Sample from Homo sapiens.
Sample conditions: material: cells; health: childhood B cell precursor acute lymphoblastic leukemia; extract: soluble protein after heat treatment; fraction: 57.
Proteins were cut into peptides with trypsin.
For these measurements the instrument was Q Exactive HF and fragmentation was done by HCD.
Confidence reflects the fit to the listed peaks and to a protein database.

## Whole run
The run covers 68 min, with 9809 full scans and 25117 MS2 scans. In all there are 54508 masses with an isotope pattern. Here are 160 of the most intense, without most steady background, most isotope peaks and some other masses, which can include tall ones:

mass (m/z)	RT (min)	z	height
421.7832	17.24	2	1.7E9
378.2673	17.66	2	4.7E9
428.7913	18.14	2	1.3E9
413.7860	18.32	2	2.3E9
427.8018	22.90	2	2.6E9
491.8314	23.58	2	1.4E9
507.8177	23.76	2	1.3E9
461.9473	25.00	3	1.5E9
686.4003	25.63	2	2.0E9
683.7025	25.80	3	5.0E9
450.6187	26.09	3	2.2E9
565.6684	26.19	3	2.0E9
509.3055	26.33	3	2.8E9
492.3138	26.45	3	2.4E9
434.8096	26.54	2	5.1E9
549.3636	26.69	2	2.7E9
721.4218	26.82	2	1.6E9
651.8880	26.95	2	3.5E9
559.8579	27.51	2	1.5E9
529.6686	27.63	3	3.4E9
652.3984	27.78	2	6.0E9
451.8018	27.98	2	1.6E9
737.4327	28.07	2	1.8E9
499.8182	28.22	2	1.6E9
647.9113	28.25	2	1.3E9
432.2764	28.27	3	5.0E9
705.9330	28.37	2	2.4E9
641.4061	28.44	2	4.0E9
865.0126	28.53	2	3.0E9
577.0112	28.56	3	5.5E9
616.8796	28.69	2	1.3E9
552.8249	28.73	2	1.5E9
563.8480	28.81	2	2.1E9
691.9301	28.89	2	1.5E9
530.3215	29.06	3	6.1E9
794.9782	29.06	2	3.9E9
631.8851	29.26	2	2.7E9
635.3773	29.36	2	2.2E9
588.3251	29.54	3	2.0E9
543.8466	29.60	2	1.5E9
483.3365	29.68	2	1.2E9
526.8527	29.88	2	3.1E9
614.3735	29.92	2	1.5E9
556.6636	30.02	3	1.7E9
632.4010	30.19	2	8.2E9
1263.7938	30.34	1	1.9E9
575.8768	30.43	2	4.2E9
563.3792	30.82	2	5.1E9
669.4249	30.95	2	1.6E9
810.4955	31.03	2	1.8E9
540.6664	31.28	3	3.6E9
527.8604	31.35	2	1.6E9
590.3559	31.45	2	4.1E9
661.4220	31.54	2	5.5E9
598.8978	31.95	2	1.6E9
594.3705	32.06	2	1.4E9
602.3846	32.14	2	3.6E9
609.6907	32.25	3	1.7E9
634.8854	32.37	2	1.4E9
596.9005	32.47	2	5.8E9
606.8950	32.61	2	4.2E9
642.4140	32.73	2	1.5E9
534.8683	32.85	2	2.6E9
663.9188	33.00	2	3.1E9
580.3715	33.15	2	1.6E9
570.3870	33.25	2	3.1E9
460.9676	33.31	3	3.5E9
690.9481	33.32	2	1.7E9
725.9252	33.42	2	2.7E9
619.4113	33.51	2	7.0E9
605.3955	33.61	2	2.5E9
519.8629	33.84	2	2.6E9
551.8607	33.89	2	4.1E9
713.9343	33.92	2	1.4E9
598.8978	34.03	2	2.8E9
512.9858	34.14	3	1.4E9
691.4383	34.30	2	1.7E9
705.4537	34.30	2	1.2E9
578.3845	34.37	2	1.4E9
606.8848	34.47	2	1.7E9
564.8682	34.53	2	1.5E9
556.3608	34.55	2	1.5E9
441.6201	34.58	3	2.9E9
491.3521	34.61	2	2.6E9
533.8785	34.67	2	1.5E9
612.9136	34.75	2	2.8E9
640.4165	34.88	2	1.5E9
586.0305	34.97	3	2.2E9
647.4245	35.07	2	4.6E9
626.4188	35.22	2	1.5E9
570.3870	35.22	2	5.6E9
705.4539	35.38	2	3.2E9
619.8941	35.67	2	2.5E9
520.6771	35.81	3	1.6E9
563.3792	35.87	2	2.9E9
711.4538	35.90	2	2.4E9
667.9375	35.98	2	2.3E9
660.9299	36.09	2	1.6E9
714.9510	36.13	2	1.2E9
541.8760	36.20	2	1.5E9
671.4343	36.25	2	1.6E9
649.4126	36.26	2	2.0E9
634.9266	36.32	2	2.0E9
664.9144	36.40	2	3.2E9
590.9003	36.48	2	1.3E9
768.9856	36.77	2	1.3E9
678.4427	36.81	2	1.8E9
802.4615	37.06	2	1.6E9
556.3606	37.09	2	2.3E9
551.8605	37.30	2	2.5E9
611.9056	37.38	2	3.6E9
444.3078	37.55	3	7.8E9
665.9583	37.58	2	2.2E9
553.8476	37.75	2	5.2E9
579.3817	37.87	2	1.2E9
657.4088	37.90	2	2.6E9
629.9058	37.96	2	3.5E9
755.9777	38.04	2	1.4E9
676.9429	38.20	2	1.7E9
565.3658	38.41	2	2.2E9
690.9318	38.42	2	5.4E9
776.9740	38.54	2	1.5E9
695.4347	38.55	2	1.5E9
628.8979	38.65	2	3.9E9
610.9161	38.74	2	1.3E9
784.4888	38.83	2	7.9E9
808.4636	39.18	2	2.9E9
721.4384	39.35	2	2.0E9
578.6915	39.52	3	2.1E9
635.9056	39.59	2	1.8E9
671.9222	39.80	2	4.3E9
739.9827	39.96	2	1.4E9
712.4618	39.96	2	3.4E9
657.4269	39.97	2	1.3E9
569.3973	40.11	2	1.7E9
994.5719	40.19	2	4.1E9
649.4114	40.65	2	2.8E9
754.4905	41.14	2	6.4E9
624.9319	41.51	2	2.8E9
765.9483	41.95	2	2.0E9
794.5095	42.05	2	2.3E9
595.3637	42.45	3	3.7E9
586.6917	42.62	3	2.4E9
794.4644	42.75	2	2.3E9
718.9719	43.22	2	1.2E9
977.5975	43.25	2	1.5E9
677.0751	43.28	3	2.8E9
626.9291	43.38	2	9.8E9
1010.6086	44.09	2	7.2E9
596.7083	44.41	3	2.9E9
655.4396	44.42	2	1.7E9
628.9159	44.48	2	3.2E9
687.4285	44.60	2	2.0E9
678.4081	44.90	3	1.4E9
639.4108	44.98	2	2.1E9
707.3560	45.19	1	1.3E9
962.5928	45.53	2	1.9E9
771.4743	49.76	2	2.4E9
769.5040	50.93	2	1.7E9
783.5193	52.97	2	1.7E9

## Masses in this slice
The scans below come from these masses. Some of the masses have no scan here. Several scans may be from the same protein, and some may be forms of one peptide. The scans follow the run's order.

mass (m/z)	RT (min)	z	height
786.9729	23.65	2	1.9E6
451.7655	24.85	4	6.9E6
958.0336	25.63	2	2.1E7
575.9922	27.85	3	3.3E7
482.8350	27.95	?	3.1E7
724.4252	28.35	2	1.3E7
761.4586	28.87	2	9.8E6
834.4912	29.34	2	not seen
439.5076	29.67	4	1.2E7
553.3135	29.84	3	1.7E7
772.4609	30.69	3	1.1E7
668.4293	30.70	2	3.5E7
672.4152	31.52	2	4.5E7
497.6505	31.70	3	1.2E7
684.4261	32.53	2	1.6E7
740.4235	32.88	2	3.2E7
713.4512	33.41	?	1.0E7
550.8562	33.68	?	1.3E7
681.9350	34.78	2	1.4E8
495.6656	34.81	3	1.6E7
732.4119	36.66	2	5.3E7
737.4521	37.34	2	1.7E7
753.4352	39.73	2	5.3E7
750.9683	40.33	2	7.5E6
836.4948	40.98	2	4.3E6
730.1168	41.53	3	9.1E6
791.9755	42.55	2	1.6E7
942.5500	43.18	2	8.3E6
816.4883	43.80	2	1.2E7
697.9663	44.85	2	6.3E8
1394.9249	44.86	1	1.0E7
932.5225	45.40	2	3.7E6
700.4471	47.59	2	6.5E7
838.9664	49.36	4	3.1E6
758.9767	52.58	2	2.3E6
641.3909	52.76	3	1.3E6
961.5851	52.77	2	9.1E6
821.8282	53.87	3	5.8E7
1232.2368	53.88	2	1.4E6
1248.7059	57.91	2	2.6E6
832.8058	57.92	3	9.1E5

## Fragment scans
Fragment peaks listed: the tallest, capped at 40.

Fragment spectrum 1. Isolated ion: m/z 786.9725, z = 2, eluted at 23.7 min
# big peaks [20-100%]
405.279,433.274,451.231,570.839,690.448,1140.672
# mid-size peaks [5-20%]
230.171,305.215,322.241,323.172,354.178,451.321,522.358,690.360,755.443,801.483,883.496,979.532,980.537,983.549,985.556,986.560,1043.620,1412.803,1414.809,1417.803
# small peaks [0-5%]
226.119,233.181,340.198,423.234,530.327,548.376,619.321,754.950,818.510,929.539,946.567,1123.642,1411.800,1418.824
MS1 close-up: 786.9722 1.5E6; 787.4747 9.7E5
Fragment ions: y1 (451.321), y2 (522.358), y4 (690.448), y5 (818.510), y6 (946.567), y7 (1043.620), y8 (1140.672), y8++ (570.839), b1 (433.274), b2 (530.327), b4 (755.443), b5 (883.496), y5-NH3 (801.483), y6-NH3 (929.539), y8-NH3 (1123.642), a1 (405.279), int. PQ (226.119), int. PPQ (323.172), int. PQQ (354.178), int. PPQQ (451.231), int. PPQQPA (619.321), tag ion (305.215)
Proposed peptide: [TMTpro]-QPPQQPAAK[TMTpro] (secure)
Source protein: Coiled-coil domain-containing protein 86 (CCDC86, Q9H6F5)

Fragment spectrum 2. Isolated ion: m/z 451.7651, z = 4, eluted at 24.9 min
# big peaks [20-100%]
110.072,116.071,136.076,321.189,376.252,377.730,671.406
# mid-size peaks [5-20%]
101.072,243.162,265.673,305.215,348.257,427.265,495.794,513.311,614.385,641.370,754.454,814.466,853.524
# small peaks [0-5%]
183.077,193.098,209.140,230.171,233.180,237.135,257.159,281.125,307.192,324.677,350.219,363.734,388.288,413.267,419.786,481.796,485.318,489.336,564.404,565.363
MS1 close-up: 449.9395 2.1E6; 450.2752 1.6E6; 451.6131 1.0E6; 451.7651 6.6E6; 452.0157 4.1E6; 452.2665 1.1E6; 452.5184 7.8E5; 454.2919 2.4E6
Fragment ions: y2 (614.385), y3 (671.406), y4 (814.466), b1 (376.252), b2 (513.311), b2++ (257.159), b3 (641.370), b3++ (321.189), b4 (754.454), b4++ (377.730), b5 (853.524), b5++ (427.265), b6++ (495.794), a1 (348.257), a2 (485.318), int. VH-CO (209.140), int. VH (237.135), int. HE[Methyl] (281.125), int. LVH (350.219), immonium Q (101.072), immonium H (110.072), immonium Y (136.076), tag ion (305.215)
Proposed peptide: [TMTpro]-AHQLVHE[Methyl]GYK[TMTpro] (probable)
Source protein: Serine/threonine-protein phosphatase 6 catalytic subunit (PPP6C, O00743)

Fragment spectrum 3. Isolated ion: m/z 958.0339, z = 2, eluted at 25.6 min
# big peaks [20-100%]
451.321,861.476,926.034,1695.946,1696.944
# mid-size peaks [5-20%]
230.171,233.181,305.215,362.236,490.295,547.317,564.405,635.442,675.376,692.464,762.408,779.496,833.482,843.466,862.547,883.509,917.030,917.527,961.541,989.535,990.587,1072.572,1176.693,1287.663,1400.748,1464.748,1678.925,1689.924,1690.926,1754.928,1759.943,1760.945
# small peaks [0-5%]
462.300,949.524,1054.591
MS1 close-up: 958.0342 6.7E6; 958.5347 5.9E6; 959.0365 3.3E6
Fragment ions: y1 (451.321), y2 (564.405), y3 (635.442), y4 (692.464), y5 (779.496), y7 (1054.591), b1 (362.236), b2 (490.295), b3 (547.317), b4 (675.376), b5 (762.408), b6 (861.476), b7 (989.535), b12 (1464.748), y7-CH4SO (990.587), y9-CH4SO (1176.693), b6-H2O (843.466), b8-CH4SO (1072.572), b11-CH4SO (1287.663), b12-CH4SO (1400.748), a2 (462.300), a6 (833.482), a7 (961.541), precursor-CH4SO++ (926.034), precursor-NH3++ (949.524), tag ion (305.215)
Proposed peptide: [TMTpro]-GQGQSVQM[Oxidation]SGAIK[TMTpro] (secure)
Source protein: TBC1 domain family member 5 (TBC1D5, Q92609)

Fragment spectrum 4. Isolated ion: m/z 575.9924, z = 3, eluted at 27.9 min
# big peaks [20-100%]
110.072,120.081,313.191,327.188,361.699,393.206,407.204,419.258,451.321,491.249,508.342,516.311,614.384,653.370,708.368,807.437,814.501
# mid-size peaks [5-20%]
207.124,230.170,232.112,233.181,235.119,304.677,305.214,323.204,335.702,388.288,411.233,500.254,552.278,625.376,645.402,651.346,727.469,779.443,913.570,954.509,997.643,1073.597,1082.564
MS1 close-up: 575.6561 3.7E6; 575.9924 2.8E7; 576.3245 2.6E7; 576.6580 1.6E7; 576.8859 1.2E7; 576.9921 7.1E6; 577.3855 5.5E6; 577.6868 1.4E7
Fragment ions: y1 (451.321), y2 (614.384), y3 (727.469), y4 (814.501), y5 (913.570), y6 (1073.597), b1 (419.258), b2 (516.311), b3 (653.370), b3++ (327.188), b4++ (407.204), b6++ (500.254), b6-H2O++ (491.249), a3 (625.376), int. PH-CO (207.124), int. PH (235.119), immonium H (110.072), tag ion (305.214)
Proposed peptide: [TMTpro]-NPHC[Carbamidomethyl]VSLYK[TMTpro] (secure)
Source protein: Dipeptidyl peptidase 8 (DPP8, Q6V1X1)

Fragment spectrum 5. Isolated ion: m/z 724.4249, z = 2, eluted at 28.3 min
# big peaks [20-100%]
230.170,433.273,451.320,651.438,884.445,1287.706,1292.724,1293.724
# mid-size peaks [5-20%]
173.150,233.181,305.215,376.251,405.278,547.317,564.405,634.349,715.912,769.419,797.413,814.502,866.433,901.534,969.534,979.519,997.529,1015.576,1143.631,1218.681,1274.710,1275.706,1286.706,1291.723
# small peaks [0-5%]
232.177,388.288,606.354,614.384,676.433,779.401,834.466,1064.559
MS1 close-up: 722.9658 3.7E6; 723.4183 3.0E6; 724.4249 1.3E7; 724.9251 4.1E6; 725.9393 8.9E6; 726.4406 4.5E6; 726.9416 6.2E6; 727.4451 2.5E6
Fragment ions: y1 (451.320), y2 (614.384), b1 (376.251), b6 (834.466), b7 (997.529), b7-H2O (979.519), a7 (969.534), precursor-NH3++ (715.912), tag ion (305.215)
Proposed peptide: [TMTpro]-ANSSGLYK[TMTpro] (favoured)
Source protein: Zinc finger protein 639 (ZNF639, Q9UID6), if the peptide is right

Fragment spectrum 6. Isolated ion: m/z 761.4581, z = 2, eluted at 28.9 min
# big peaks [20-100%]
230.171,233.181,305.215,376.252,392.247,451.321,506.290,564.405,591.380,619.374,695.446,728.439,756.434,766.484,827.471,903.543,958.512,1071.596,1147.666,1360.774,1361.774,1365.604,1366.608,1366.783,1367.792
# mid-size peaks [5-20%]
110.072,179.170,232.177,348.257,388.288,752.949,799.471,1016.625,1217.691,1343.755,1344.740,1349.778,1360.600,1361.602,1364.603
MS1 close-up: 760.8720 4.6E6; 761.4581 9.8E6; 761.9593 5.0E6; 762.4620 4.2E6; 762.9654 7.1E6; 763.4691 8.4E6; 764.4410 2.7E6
Fragment ions: y1 (451.321), y2 (564.405), y3 (695.446), y4 (766.484), y5 (903.543), y6 (1016.625), b1 (392.247), b2 (506.290), b3 (619.374), b4 (756.434), b5 (827.471), b6 (958.512), b7 (1071.596), a3 (591.380), a4 (728.439), a5 (799.471), precursor-NH3++ (752.949), immonium H (110.072), tag ion (305.215)
Proposed peptide: [TMTpro]-SNLHAMIK[TMTpro] (secure)
Source protein: Pre-mRNA-processing factor 40 homolog A (PRPF40A, O75400)

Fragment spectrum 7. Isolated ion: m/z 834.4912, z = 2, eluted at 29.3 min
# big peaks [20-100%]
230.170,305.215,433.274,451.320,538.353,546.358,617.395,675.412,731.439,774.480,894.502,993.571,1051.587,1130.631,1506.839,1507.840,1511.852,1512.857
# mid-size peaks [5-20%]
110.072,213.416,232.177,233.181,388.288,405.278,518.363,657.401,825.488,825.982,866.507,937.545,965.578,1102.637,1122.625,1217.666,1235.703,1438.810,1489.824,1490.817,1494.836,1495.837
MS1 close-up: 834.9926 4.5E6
Fragment ions: y1 (451.320), y2 (538.353), y3 (675.412), y4 (774.480), y5 (937.545), y6 (1051.587), y7 (1122.625), y8 (1235.703), b1 (433.274), b2 (546.358), b3 (617.395), b4 (731.439), b5 (894.502), b6 (993.571), b7 (1130.631), b8 (1217.666), y3-H2O (657.401), a1 (405.278), a2 (518.363), a5 (866.507), a6 (965.578), a7 (1102.637), precursor-H2O++ (825.488), precursor-NH3++ (825.982), immonium H (110.072), tag ion (305.215)
Proposed peptide: [TMTpro]-QLANYVHSK[TMTpro] (secure)
Source protein: Alpha-galactosidase A (GLA, P06280)

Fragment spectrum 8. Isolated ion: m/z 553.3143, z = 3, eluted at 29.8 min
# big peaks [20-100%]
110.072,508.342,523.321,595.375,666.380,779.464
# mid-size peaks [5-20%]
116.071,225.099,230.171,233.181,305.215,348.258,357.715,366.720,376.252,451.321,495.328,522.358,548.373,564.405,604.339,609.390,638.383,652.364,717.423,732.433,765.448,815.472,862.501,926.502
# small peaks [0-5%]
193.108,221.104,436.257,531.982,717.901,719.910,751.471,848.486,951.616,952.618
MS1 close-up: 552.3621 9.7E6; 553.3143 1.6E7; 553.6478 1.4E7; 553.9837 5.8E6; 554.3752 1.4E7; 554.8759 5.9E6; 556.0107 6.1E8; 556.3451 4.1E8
Fragment ions: y1 (451.321), y2 (508.342), y3 (595.375), y4 (732.433), y4++ (366.720), b1 (376.252), b2 (523.321), b3 (666.380), b4 (779.464), b5 (926.502), y4-H2O++ (357.715), y5-CH4SO (815.472), b5-CH4SO (862.501), a1 (348.258), a2 (495.328), a3 (638.383), a4 (751.471), precursor-CH4SO+++ (531.982), int. HS (225.099), immonium H (110.072), tag ion (305.215)
Proposed peptide: [TMTpro]-AFE[Methyl]LM[Oxidation]HSGK[TMTpro] (probable)
Source protein: Alcohol dehydrogenase class-3 (ADH5, P11766)

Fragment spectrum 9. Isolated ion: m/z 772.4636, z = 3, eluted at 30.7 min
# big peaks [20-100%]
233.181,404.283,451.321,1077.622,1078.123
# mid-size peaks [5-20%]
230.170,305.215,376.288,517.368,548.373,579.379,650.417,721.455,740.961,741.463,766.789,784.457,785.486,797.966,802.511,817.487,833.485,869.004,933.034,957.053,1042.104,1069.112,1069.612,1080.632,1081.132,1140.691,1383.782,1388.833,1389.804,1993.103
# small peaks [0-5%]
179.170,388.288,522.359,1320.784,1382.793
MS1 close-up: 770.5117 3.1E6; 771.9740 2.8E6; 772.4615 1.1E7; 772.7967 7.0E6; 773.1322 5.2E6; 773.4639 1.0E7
Fragment ions: y1 (451.321), y2 (579.379), y3 (650.417), y4 (721.455), b1 (404.283), b2 (517.368), b4 (802.511), b11++ (797.966), b12++ (833.485), b13++ (869.004), b14++ (933.034), b4-NH3 (785.486), a1 (376.288), precursor-NH3+++ (766.789), tag ion (305.215)
Proposed peptide: [TMTpro]-VIERPPLTQQQAAQK[TMTpro] (secure)
Source protein: Nucleolar protein 8 (NOL8, Q76FK4)

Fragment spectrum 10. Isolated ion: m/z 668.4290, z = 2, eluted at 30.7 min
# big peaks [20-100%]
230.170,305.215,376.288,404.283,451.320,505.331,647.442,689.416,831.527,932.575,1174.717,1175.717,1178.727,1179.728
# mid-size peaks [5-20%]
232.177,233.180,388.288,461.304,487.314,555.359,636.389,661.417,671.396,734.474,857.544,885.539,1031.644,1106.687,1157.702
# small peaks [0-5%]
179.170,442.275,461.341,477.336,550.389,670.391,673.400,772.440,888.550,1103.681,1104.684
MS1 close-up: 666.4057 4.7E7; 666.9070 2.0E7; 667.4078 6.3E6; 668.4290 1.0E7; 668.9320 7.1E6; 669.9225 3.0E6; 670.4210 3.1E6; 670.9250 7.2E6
Fragment ions: y1 (451.320), y2 (550.389), y3 (647.442), y4 (734.474), y5 (831.527), y6 (932.575), b1 (404.283), b2 (505.331), b4 (689.416), b6 (885.539), a1 (376.288), a2 (477.336), a4 (661.417), a6 (857.544), tag ion (305.215)
Proposed peptide: [TMTpro]-VTPSPVK[TMTpro] (secure)
Source protein: Nuclear ubiquitous casein and cyclin-dependent kinase substrate 1 (NUCKS1, Q9H1E3)

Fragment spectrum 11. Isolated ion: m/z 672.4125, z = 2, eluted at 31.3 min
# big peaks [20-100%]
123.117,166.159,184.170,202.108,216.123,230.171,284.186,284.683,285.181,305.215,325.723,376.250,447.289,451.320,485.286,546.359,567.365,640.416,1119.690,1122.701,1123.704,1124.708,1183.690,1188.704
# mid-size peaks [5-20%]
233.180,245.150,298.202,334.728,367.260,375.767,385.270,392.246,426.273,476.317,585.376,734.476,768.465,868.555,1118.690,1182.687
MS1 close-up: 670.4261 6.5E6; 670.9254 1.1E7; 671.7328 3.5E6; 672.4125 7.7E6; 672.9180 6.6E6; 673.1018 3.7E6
Fragment ions: y1 (451.320), b1 (376.250), b2 (447.289), b3 (546.359), y4-CH4SO (734.476), precursor-CH4SO++ (640.416), tag ion (305.215)
Proposed peptide: [TMTpro]-AAVSM[Oxidation]LK[TMTpro] (uncertain)
Source protein: Proteasome subunit alpha type-4 (PSMA4, P25789), if the peptide is right

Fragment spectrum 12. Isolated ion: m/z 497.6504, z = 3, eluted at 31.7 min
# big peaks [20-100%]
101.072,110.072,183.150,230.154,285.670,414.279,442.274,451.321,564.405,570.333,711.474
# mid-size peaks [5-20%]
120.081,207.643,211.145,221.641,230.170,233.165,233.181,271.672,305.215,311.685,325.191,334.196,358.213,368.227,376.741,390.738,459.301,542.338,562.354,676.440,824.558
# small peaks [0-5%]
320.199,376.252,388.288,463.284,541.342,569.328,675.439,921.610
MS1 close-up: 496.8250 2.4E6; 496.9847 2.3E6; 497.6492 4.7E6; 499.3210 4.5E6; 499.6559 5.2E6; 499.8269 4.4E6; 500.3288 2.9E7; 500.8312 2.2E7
Fragment ions: y1 (451.321), y2 (564.405), y3 (711.474), y4 (824.558), y5 (921.610), b1 (442.274), b1++ (221.641), b2 (570.333), b2++ (285.670), b3++ (334.196), b4++ (390.738), b3-H2O++ (325.191), a1 (414.279), a2 (542.338), int. PI-CO (183.150), int. PI (211.145), int. PIF (358.213), immonium Q (101.072), immonium H (110.072), immonium F (120.081), tag ion (305.215)
Proposed peptide: [TMTpro]-HQPIFIK[TMTpro] (secure)
Source protein: Threonine--tRNA ligase 2, cytoplasmic (TARS3, A2RTX5)

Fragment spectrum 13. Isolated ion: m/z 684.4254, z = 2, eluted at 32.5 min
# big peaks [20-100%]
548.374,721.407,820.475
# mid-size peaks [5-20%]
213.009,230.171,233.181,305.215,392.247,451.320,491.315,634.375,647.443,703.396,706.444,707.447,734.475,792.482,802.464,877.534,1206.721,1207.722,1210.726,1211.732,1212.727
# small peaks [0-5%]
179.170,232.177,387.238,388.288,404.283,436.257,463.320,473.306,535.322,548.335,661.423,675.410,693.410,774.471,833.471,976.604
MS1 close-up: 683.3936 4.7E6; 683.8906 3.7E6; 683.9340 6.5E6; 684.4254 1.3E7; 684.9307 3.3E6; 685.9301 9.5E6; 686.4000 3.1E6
Fragment ions: y1 (451.320), y2 (548.374), y3 (647.443), y4 (734.475), y5 (877.534), y6 (976.604), b1 (392.247), b2 (491.315), b3 (634.375), b4 (721.407), b5 (820.475), b2-H2O (473.306), b4-H2O (703.396), b5-H2O (802.464), a2 (463.320), a4 (693.410), a5 (792.482), tag ion (305.215)
Proposed peptide: [TMTpro]-SVE[Methyl]SVPK[TMTpro] (probable)
Source protein: Alcohol dehydrogenase class-3 (ADH5, P11766)

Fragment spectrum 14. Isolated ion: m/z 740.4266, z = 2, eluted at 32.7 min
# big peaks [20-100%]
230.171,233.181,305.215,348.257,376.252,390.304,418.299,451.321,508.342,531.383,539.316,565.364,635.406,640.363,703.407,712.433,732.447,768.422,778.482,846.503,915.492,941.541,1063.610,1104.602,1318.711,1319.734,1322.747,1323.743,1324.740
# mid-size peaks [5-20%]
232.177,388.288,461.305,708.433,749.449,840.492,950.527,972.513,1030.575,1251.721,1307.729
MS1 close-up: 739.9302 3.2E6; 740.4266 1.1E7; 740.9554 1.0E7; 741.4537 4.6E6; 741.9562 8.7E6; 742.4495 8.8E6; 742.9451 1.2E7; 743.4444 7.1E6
Fragment ions: y1 (451.321), y2 (508.342), y3 (565.364), y4 (712.433), y5 (840.492), y6 (941.541), y7 (1104.602), b1 (376.252), b2 (539.316), b3 (640.363), b4 (768.422), b5 (915.492), b6 (972.513), a1 (348.257), tag ion (305.215)
Proposed peptide: [TMTpro]-AYTQFGGK[TMTpro] (secure)
Source protein: Proteasome subunit alpha type-4 (PSMA4, P25789)

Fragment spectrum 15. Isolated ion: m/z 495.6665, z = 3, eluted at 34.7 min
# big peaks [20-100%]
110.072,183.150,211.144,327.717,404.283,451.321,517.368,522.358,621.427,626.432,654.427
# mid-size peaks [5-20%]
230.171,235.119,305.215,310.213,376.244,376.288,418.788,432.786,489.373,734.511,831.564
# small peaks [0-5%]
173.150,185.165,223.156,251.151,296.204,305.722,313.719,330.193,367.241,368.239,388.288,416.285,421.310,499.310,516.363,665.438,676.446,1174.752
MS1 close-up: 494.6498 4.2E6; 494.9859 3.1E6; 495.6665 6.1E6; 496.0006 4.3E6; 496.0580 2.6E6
Fragment ions: y1 (451.321), y2 (522.358), y3 (621.427), y4 (734.511), y5 (831.564), y5++ (416.285), b1 (404.283), b2 (517.368), b3 (654.427), b3++ (327.717), b4++ (376.244), b5++ (432.786), b4-H2O++ (367.241), a1 (376.288), a2 (489.373), a3 (626.432), int. PL-CO (183.150), int. PL (211.144), int. LH-CO (223.156), int. HP (235.119), int. LH (251.151), int. PLV (310.213), immonium H (110.072), tag ion (305.215)
Proposed peptide: [TMTpro]-VLHPLVAK[TMTpro] (secure)
Source protein: Alpha-aminoadipic semialdehyde synthase, mitochondrial (AASS, Q9UDR5)

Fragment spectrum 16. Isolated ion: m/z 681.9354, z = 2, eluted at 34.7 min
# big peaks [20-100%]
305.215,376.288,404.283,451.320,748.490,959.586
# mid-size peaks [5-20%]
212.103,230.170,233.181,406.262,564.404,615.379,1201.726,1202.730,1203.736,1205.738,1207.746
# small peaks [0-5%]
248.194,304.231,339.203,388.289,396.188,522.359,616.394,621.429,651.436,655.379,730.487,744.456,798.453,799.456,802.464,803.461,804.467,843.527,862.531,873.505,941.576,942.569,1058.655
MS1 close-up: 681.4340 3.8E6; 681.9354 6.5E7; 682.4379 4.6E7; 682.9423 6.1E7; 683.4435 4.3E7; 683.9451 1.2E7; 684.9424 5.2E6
Fragment ions: y1 (451.320), y2 (564.404), y3 (651.436), y4 (748.490), y5 (862.531), y6 (959.586), b1 (404.283), b3 (615.379), b5 (799.456), y6-H2O (941.576), a1 (376.288), int. PN (212.103), int. PNPS (396.188), tag ion (305.215)
Proposed peptide: [TMTpro]-VPNPSLK[TMTpro] (secure)
Source protein: Mapk-regulated corepressor-interacting protein 1 (MCRIP1, C9JLW8)

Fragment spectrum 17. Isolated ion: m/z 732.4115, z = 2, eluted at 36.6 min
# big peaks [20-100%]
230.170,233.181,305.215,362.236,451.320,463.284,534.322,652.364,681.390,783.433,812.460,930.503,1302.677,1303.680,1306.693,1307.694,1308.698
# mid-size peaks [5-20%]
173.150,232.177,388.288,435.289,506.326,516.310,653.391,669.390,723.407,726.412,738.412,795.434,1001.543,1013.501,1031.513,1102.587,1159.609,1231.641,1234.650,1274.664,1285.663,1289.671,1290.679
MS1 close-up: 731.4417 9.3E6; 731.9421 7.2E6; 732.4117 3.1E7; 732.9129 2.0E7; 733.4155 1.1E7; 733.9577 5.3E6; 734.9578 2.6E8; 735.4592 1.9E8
Fragment ions: y1 (451.320), y2 (669.390), y3 (726.412), y4 (783.433), y5 (930.503), y6 (1001.543), y7 (1102.587), b1 (362.236), b2 (463.284), b3 (534.322), b4 (681.390), b5 (738.412), b6 (795.434), b7 (1013.501), y2-NH3 (652.364), b3-H2O (516.310), a2 (435.289), a3 (506.326), a4 (653.391), precursor-H2O++ (723.407), tag ion (305.215)
Proposed peptide: [TMTpro]-GTAFGGW[Dioxidation]K[TMTpro] (probable)
Source protein: Alcohol dehydrogenase class-3 (ADH5, P11766)

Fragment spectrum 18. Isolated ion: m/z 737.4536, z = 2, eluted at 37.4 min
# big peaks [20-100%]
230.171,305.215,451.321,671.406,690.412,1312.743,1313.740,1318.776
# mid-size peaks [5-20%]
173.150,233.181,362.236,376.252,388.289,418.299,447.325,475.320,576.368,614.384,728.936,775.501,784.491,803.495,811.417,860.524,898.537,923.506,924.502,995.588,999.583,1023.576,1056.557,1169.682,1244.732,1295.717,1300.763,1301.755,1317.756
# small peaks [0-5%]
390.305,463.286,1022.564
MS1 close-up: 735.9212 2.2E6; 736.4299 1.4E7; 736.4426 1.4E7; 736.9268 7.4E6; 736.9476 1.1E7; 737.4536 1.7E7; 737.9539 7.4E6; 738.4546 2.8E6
Fragment ions: y1 (451.321), y2 (614.384), y3 (671.406), y4 (784.491), y5 (898.537), y6 (999.583), b1 (362.236), b2 (475.320), b3 (576.368), b4 (690.412), b5 (803.495), b6 (860.524), b7 (1023.576), a2 (447.325), a5 (775.501), a7 (995.588), precursor-NH3++ (728.936), tag ion (305.215)
Proposed peptide: [TMTpro]-GITNLGYK[TMTpro] (secure)
Source protein: Alpha-aminoadipic semialdehyde synthase, mitochondrial (AASS, Q9UDR5)

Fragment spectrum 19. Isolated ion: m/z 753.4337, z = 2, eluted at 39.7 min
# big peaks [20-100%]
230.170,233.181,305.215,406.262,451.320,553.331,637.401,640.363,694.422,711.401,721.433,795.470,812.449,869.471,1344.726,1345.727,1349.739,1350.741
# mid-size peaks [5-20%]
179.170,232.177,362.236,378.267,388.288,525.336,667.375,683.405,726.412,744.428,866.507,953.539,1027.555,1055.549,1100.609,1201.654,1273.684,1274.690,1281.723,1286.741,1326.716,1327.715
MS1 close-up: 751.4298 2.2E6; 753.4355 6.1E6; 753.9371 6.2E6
Fragment ions: y1 (451.320), y2 (637.401), y3 (694.422), y4 (795.470), y5 (866.507), y6 (953.539), y7 (1100.609), b1 (406.262), b2 (553.331), b3 (640.363), b4 (711.401), b5 (812.449), b6 (869.471), b7 (1055.549), a1 (378.267), a2 (525.336), a4 (683.405), a7 (1027.555), precursor-H2O++ (744.428), tag ion (305.215)
Proposed peptide: [TMTpro]-TFSATGWK[TMTpro] (secure)
Source protein: Kynurenine--oxoglutarate transaminase 1 (KYAT1, Q16773)

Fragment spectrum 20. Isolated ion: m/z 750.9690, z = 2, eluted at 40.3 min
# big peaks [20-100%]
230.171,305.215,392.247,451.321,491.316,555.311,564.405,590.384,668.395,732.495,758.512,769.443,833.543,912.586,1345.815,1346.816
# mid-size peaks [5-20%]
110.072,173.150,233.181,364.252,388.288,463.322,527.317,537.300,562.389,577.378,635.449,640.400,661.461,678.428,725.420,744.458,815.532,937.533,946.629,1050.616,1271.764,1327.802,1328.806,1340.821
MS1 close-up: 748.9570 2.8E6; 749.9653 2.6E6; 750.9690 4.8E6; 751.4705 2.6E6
Fragment ions: y1 (451.321), y2 (564.405), y3 (635.449), y4 (732.495), y5 (833.543), y6 (946.629), b1 (392.247), b2 (555.311), b3 (668.395), b4 (769.443), b6 (937.533), b7 (1050.616), y5-H2O (815.532), b2-H2O (537.300), a1 (364.252), a2 (527.317), a3 (640.400), tag ion (305.215)
Proposed peptide: [TMTpro]-SYITPALK[TMTpro] (secure)
Source protein: Alpha-aminoadipic semialdehyde synthase, mitochondrial (AASS, Q9UDR5)

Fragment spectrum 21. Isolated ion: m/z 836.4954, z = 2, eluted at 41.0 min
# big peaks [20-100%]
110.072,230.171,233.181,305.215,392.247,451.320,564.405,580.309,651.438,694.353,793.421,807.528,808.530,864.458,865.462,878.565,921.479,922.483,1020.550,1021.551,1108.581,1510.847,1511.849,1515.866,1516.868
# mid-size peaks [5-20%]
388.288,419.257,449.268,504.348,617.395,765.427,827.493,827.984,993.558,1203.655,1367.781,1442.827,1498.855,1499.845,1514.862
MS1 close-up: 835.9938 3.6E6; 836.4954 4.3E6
Fragment ions: y1 (451.320), y3 (651.438), y5 (878.565), b2 (580.309), b3 (694.353), b4 (793.421), b6 (1020.550), a4 (765.427), tag ion (305.215), b6 isotope (1021.551)
Proposed peptide: [TMTpro]-M[Oxidation]QNVINTVK[TMTpro] as its M+1 isotope (secure)
Source protein: Ubiquitin-like-conjugating enzyme ATG3 (ATG3, Q9NT62)

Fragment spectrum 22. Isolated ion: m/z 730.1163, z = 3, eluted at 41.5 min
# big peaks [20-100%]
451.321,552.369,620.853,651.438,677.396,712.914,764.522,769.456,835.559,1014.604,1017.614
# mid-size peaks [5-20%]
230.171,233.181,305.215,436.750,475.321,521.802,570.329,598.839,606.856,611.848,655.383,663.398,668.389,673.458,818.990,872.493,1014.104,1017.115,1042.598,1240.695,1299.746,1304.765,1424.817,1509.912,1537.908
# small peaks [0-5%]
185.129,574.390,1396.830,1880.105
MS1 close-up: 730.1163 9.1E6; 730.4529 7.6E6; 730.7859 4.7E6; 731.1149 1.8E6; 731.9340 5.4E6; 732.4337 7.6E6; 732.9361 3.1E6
Fragment ions: y1 (451.321), y2 (552.369), y3 (651.438), y4 (764.522), y5 (835.559), b5 (872.493), b5++ (436.750), b7 (1042.598), b7++ (521.802), b8++ (570.329), b9 (1240.695), b9++ (620.853), b10++ (677.396), b11 (1424.817), b11++ (712.914), b12 (1537.908), b12++ (769.456), b13++ (818.990), b9-H2O++ (611.848), b10-H2O++ (668.389), a7 (1014.604), a11 (1396.830), a12 (1509.912), int. IA (185.129), tag ion (305.215)
Proposed peptide: [TMTpro]-ARPQDLGPTIAIVTK[TMTpro] (secure)
Source protein: TBC1 domain family member 5 (TBC1D5, Q92609)

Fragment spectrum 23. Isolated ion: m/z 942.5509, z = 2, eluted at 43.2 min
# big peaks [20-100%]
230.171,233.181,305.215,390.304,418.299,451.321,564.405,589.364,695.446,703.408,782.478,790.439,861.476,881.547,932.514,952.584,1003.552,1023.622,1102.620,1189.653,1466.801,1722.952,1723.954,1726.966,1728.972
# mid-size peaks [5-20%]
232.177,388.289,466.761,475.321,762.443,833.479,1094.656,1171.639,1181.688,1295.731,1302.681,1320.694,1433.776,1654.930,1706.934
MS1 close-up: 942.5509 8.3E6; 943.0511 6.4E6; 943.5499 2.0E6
Fragment ions: y1 (451.321), y2 (564.405), y3 (695.446), y4 (782.478), y5 (881.547), y6 (952.584), y7 (1023.622), y8 (1094.656), y9 (1181.688), y10 (1295.731), y12 (1466.801), b1 (418.299), b2 (475.321), b3 (589.364), b4 (703.408), b5 (790.439), b6 (861.476), b7 (932.514), b8 (1003.552), b9 (1102.620), b10 (1189.653), b11 (1320.694), b12 (1433.776), b10-H2O (1171.639), b11-H2O (1302.681), a1 (390.304), a5 (762.443), a6 (833.479), tag ion (305.215)
Proposed peptide: [TMTpro]-IGNNSAAAVSMLK[TMTpro] (secure)
Source protein: Proteasome subunit alpha type-4 (PSMA4, P25789)

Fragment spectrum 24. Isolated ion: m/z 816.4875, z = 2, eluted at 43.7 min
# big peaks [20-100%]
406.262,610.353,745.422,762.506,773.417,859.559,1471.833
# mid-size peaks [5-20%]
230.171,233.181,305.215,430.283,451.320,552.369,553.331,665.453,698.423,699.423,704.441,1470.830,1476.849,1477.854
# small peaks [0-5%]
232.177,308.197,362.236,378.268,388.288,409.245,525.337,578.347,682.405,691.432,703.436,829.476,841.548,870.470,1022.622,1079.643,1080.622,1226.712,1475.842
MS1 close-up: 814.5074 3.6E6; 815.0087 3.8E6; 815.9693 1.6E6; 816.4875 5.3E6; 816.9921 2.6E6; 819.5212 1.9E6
Fragment ions: y1 (451.320), y2 (552.369), y3 (665.453), y4 (762.506), y5 (859.559), y5++ (430.283), y6 (1022.622), y7 (1079.643), y8 (1226.712), b1 (406.262), b2 (553.331), b3 (610.353), b4 (773.417), b5 (870.470), y5-H2O (841.548), a1 (378.268), a2 (525.337), a4 (745.422), int. PPL (308.197), int. PPLT (409.245), tag ion (305.215)
Proposed peptide: [TMTpro]-TFGYPPLTK[TMTpro] (secure)
Source protein: Kynurenine--oxoglutarate transaminase 1 (KYAT1, Q16773)

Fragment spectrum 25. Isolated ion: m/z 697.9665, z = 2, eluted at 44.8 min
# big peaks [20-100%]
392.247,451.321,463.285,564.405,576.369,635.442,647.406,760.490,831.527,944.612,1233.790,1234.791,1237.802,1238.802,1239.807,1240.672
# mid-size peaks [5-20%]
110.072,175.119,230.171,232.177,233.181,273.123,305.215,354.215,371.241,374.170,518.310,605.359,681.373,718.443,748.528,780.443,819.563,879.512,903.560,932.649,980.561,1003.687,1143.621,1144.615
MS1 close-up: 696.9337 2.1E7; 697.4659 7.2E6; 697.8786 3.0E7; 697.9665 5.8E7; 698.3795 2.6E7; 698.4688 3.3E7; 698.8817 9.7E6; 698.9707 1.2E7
Fragment ions: y1 (451.321), y2 (564.405), y3 (635.442), y4 (748.528), y5 (819.563), y6 (932.649), y7 (1003.687), b1 (392.247), b2 (463.285), b3 (576.369), b4 (647.406), b5 (760.490), b6 (831.527), b7 (944.612), tag ion (305.215)
Proposed peptide: [TMTpro]-SALALAIK[TMTpro] (secure)
Source protein: Proteasome subunit alpha type-4 (PSMA4, P25789)

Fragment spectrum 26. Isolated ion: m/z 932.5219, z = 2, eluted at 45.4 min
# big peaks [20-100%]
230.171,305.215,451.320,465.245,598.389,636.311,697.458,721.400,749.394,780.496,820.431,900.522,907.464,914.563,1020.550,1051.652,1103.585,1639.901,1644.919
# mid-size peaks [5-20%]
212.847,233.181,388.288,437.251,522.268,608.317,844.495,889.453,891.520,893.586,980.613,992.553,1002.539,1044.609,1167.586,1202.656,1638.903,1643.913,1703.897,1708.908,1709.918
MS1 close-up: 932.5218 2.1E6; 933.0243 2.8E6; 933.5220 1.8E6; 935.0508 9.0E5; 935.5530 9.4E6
Fragment ions: y1 (451.320), y2 (598.389), y3 (697.458), y4 (844.495), y6 (1044.609), b1 (465.245), b2 (522.268), b3 (636.311), b4 (749.394), b5 (820.431), b6 (907.464), b7 (1020.550), b8 (1167.586), y4-CH4SO (780.496), y5-CH4SO (893.586), y6-CH4SO (980.613), y7-CH4SO (1051.652), b6-H2O (889.453), b7-H2O (1002.539), b8-CH4SO (1103.585), b9-CH4SO (1202.656), a1 (437.251), a3 (608.317), a4 (721.400), a7 (992.553), precursor-CH4SO++ (900.522), tag ion (305.215)
Proposed peptide: [TMTpro]-C[Carbamidomethyl]GNIASIM[Oxidation]VFK[TMTpro] (secure)
Source protein: Serine/threonine-protein phosphatase 6 catalytic subunit (PPP6C, O00743)

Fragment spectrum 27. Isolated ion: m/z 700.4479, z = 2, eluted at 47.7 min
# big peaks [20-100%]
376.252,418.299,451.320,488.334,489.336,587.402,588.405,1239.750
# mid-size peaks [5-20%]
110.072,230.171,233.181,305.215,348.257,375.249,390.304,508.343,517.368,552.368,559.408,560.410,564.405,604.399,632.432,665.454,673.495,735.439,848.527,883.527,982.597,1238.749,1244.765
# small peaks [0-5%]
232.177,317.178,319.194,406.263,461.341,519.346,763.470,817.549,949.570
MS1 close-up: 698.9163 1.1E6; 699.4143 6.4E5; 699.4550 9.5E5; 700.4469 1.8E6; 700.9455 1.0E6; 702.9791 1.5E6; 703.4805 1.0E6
Fragment ions: y1 (451.320), y2 (552.368), y3 (665.454), y5 (883.527), y6 (982.597), b1 (418.299), b2 (517.368), b3 (604.399), b4 (735.439), b5 (848.527), b6 (949.570), a1 (390.304), tag ion (305.215)
Proposed peptide: [TMTpro]-IVSMLTK[TMTpro] (secure)
Source protein: Caspase-3 (CASP3, P42574)

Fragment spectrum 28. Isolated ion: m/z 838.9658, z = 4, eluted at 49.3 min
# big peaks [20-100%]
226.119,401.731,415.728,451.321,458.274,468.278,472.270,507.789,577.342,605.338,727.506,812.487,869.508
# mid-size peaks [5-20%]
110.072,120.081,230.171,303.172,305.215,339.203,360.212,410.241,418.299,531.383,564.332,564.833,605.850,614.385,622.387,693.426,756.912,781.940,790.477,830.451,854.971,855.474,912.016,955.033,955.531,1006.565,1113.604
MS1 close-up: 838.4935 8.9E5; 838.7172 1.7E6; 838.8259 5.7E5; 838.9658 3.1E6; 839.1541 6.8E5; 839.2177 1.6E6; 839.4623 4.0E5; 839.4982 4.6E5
Fragment ions: y1 (451.321), y2 (614.385), y4 (812.487), y5 (869.508), y6 (1006.565), y12++ (854.971), y14++ (955.033), b1 (468.278), b2 (605.338), b2++ (303.172), b4 (830.451), b4++ (415.728), b5++ (472.270), b6++ (507.789), b7++ (564.332), b8-H2O++ (605.850), b11-H2O++ (756.912), a2 (577.342), int. PQ (226.119), int. PQI (339.203), int. PQIA (410.241), immonium H (110.072), immonium F (120.081), tag ion (305.215), b7++ isotope (564.833), y12++ isotope (855.474), y14++ isotope (955.531)
Proposed peptide: [TMTpro]-YHPQIALTSQSLFTLLNNHGPTYK[TMTpro] as its M+1 isotope (probable)
Source protein: Little elongation complex subunit 2 (ICE2, Q659A1)

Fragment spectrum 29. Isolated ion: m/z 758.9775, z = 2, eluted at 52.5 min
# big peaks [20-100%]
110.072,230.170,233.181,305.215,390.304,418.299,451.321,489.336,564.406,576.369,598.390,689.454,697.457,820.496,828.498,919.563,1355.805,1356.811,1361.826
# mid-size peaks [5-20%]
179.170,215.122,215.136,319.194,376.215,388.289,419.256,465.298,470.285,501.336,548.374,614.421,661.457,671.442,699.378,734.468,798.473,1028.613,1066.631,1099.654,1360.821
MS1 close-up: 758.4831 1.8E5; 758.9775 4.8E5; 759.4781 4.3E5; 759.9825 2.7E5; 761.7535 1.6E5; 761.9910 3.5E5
Against scan 26, this peptide measures about 347.09 Da lighter. Shared peaks include scan 26's y1, y2 and y3. Shifted by that mass: scan 26's b8 to 820.496 (b5 here).
Fragment ions: y1 (451.321), y2 (598.390), y3 (697.457), y4 (828.498), y6 (1028.613), y7 (1099.654), b1 (418.299), b2 (489.336), b3 (576.369), b4 (689.454), b5 (820.496), b6 (919.563), b7 (1066.631), b4-H2O (671.442), a1 (390.304), a3 (548.374), a4 (661.457), tag ion (305.215)
Proposed peptide: [TMTpro]-IASIMVFK[TMTpro] (secure)
Source protein: Serine/threonine-protein phosphatase 6 catalytic subunit (PPP6C, O00743)

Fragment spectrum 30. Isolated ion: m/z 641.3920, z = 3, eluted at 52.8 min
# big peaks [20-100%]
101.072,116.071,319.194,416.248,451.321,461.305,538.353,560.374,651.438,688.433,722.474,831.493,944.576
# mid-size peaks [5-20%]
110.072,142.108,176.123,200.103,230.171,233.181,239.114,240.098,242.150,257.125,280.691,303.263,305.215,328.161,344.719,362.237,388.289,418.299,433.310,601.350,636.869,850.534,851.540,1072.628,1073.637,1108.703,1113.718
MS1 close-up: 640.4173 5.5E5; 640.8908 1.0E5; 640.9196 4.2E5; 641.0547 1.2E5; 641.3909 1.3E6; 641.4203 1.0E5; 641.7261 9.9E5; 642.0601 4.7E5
Fragment ions: y1 (451.321), y2 (538.353), y3 (651.438), y4 (722.474), y5 (850.534), b1 (362.237), b2 (461.305), b3 (560.374), b4 (688.433), b5 (831.493), b6 (944.576), b7 (1072.628), a2 (433.310), int. QA (200.103), int. LQ (242.150), int. QQ (257.125), int. QQA (328.161), immonium Q (101.072), tag ion (305.215)
Proposed peptide: [TMTpro]-GVVQE[Methyl]LQQAISK[TMTpro] (probable)
Source protein: Elongation factor 1-delta (EEF1D, P29692)

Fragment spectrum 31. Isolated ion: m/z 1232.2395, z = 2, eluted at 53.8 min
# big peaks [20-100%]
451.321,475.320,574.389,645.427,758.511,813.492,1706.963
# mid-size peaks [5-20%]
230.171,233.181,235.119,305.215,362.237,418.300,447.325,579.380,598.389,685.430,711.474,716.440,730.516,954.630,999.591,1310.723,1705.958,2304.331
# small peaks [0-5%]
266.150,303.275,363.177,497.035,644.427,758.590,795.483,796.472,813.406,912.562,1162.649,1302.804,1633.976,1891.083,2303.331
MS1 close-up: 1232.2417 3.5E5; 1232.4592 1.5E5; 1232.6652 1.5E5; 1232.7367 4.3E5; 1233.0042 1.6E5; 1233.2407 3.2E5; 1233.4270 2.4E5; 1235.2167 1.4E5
Fragment ions: y1 (451.321), y2 (579.380), y3 (716.440), y4 (813.492), y5 (912.562), y6 (999.591), y7 (1162.649), y12 (1705.958), b1 (362.237), b2 (475.320), b3 (574.389), b4 (645.427), b5 (758.511), b7 (954.630), y4-H2O (795.483), y4-NH3 (796.472), a2 (447.325), a5 (730.516), int. PH (235.119), int. PHQ (363.177), tag ion (305.215)
Proposed peptide: [TMTpro]-GLVAIPVSIFYSVPHQK[TMTpro] (secure)
Source protein: Kynurenine--oxoglutarate transaminase 1 (KYAT1, Q16773)

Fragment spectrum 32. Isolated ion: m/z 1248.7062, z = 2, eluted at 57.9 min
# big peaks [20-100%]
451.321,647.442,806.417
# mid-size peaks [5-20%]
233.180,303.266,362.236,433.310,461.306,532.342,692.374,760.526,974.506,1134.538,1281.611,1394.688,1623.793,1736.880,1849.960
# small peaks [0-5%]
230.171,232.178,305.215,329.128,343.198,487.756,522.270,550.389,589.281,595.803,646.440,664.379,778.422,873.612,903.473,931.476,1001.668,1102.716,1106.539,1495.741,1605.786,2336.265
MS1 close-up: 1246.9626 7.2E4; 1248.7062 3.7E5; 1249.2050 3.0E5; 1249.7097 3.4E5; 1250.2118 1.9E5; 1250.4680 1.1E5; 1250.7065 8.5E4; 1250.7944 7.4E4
Fragment ions: y1 (451.321), y2 (550.389), y3 (647.442), y4 (760.526), y5 (873.612), y6 (1001.668), y7 (1102.716), b1 (362.236), b2 (461.306), b3 (532.342), b4 (692.374), b5 (806.417), b6 (903.473), b7 (974.506), b8 (1134.538), b9 (1281.611), b10 (1394.688), b11 (1495.741), b12 (1623.793), b13 (1736.880), b14 (1849.960), b12-H2O (1605.786), a2 (433.310), a4 (664.379), a5 (778.422), a8 (1106.539), int. PAC[Carbamidomethyl] (329.128), int. ITQ (343.198), int. PAC[Carbamidomethyl]FI (589.281), tag ion (305.215)
Proposed peptide: [TMTpro]-GVAC[Carbamidomethyl]NPAC[Carbamidomethyl]FITQLLPVK[TMTpro] (secure)
Source protein: Alpha-galactosidase A (GLA, P06280)

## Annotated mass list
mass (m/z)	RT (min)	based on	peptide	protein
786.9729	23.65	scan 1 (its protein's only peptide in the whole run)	[TMTpro]-QPPQQPAAK[TMTpro]	CCDC86 (rests on one peptide)
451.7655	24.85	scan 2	[TMTpro]-AHQLVHE[Methyl]GYK[TMTpro]	PPP6C
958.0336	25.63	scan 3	[TMTpro]-GQGQSVQM[Oxidation]SGAIK[TMTpro]	TBC1D5
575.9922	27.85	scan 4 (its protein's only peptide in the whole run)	[TMTpro]-NPHC[Carbamidomethyl]VSLYK[TMTpro]	DPP8 (rests on one peptide)
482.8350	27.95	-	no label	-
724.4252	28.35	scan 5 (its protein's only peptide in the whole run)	[TMTpro]-ANSSGLYK[TMTpro] (uncertain)	ZNF639, if the peptide is right (rests on one peptide)
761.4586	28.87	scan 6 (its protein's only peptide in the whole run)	[TMTpro]-SNLHAMIK[TMTpro]	PRPF40A (rests on one peptide)
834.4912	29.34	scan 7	[TMTpro]-QLANYVHSK[TMTpro]	GLA
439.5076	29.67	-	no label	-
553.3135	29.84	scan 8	[TMTpro]-AFE[Methyl]LM[Oxidation]HSGK[TMTpro]	ADH5
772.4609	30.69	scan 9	[TMTpro]-VIERPPLTQQQAAQK[TMTpro]	NOL8
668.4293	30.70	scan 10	[TMTpro]-VTPSPVK[TMTpro]	NUCKS1
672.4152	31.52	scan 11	[TMTpro]-AAVSM[Oxidation]LK[TMTpro] (only a guess)	PSMA4, if the peptide is right
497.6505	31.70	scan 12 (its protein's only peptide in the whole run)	[TMTpro]-HQPIFIK[TMTpro]	TARS3 (rests on one peptide)
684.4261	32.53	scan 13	[TMTpro]-SVE[Methyl]SVPK[TMTpro]	ADH5
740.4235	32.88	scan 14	[TMTpro]-AYTQFGGK[TMTpro]	PSMA4
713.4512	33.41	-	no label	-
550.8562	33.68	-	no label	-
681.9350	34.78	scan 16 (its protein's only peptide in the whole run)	[TMTpro]-VPNPSLK[TMTpro]	MCRIP1 (rests on one peptide)
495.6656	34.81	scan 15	[TMTpro]-VLHPLVAK[TMTpro]	AASS
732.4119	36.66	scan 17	[TMTpro]-GTAFGGW[Dioxidation]K[TMTpro]	ADH5
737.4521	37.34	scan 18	[TMTpro]-GITNLGYK[TMTpro]	AASS
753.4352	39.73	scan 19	[TMTpro]-TFSATGWK[TMTpro]	KYAT1
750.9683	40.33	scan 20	[TMTpro]-SYITPALK[TMTpro]	AASS
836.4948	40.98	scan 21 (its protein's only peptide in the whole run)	[TMTpro]-M[Oxidation]QNVINTVK[TMTpro] as its M+1 isotope	ATG3 (rests on one peptide)
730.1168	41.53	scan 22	[TMTpro]-ARPQDLGPTIAIVTK[TMTpro]	TBC1D5
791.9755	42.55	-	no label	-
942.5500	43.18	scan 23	[TMTpro]-IGNNSAAAVSMLK[TMTpro]	PSMA4
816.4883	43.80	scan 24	[TMTpro]-TFGYPPLTK[TMTpro]	KYAT1
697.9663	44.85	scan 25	[TMTpro]-SALALAIK[TMTpro]	PSMA4
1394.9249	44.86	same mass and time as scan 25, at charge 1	[TMTpro]-SALALAIK[TMTpro]	PSMA4
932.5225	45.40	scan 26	[TMTpro]-C[Carbamidomethyl]GNIASIM[Oxidation]VFK[TMTpro]	PPP6C
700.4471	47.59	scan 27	[TMTpro]-IVSMLTK[TMTpro]	CASP3
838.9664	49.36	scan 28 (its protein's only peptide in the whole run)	[TMTpro]-YHPQIALTSQSLFTLLNNHGPTYK[TMTpro] as its M+1 isotope	ICE2 (rests on one peptide)
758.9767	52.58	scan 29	[TMTpro]-IASIMVFK[TMTpro]	PPP6C
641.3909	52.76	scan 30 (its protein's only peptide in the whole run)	[TMTpro]-GVVQE[Methyl]LQQAISK[TMTpro]	EEF1D (rests on one peptide)
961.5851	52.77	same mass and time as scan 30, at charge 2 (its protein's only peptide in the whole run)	[TMTpro]-GVVQE[Methyl]LQQAISK[TMTpro]	EEF1D (rests on one peptide)
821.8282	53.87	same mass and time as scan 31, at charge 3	[TMTpro]-GLVAIPVSIFYSVPHQK[TMTpro]	KYAT1
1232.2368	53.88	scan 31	[TMTpro]-GLVAIPVSIFYSVPHQK[TMTpro]	KYAT1
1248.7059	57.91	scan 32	[TMTpro]-GVAC[Carbamidomethyl]NPAC[Carbamidomethyl]FITQLLPVK[TMTpro]	GLA
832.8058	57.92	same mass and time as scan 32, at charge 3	[TMTpro]-GVAC[Carbamidomethyl]NPAC[Carbamidomethyl]FITQLLPVK[TMTpro]	GLA

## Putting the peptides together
- Scans 2, 26 and 29: 3 peptides of Serine/threonine-protein phosphatase 6 catalytic subunit (PPP6C, O00743). These scans cover residues 236-245 and 265-275 of its 305 residues.
- Scans 3 and 22: 2 peptides of TBC1 domain family member 5 (TBC1D5, Q92609). These scans cover residues 286-300 and 685-697 of its 795 residues.
- Scans 7 and 32: 2 peptides of Alpha-galactosidase A (GLA, P06280). These scans cover residues 119-127 and 375-391 of its 429 residues.
- Scans 8, 13 and 17: 3 peptides of Alcohol dehydrogenase class-3 (ADH5, P11766). These scans cover residues 316-330 and 358-366 of its 374 residues.
- Scans 14, 23 and 25: 3 peptides of Proteasome subunit alpha type-4 (PSMA4, P25789). These scans cover residues 120-127, 164-176 and 188-195 of its 261 residues. Scan 11 may belong here too.
- Scans 15, 18 and 20: 3 peptides of Alpha-aminoadipic semialdehyde synthase, mitochondrial (AASS, Q9UDR5). These scans cover residues 49-56, 557-564 and 577-584 of its 926 residues.
- Scans 19, 24 and 31: 3 peptides of Kynurenine--oxoglutarate transaminase 1 (KYAT1, Q16773). These scans cover residues 66-74, 248-255 and 375-391 of its 422 residues.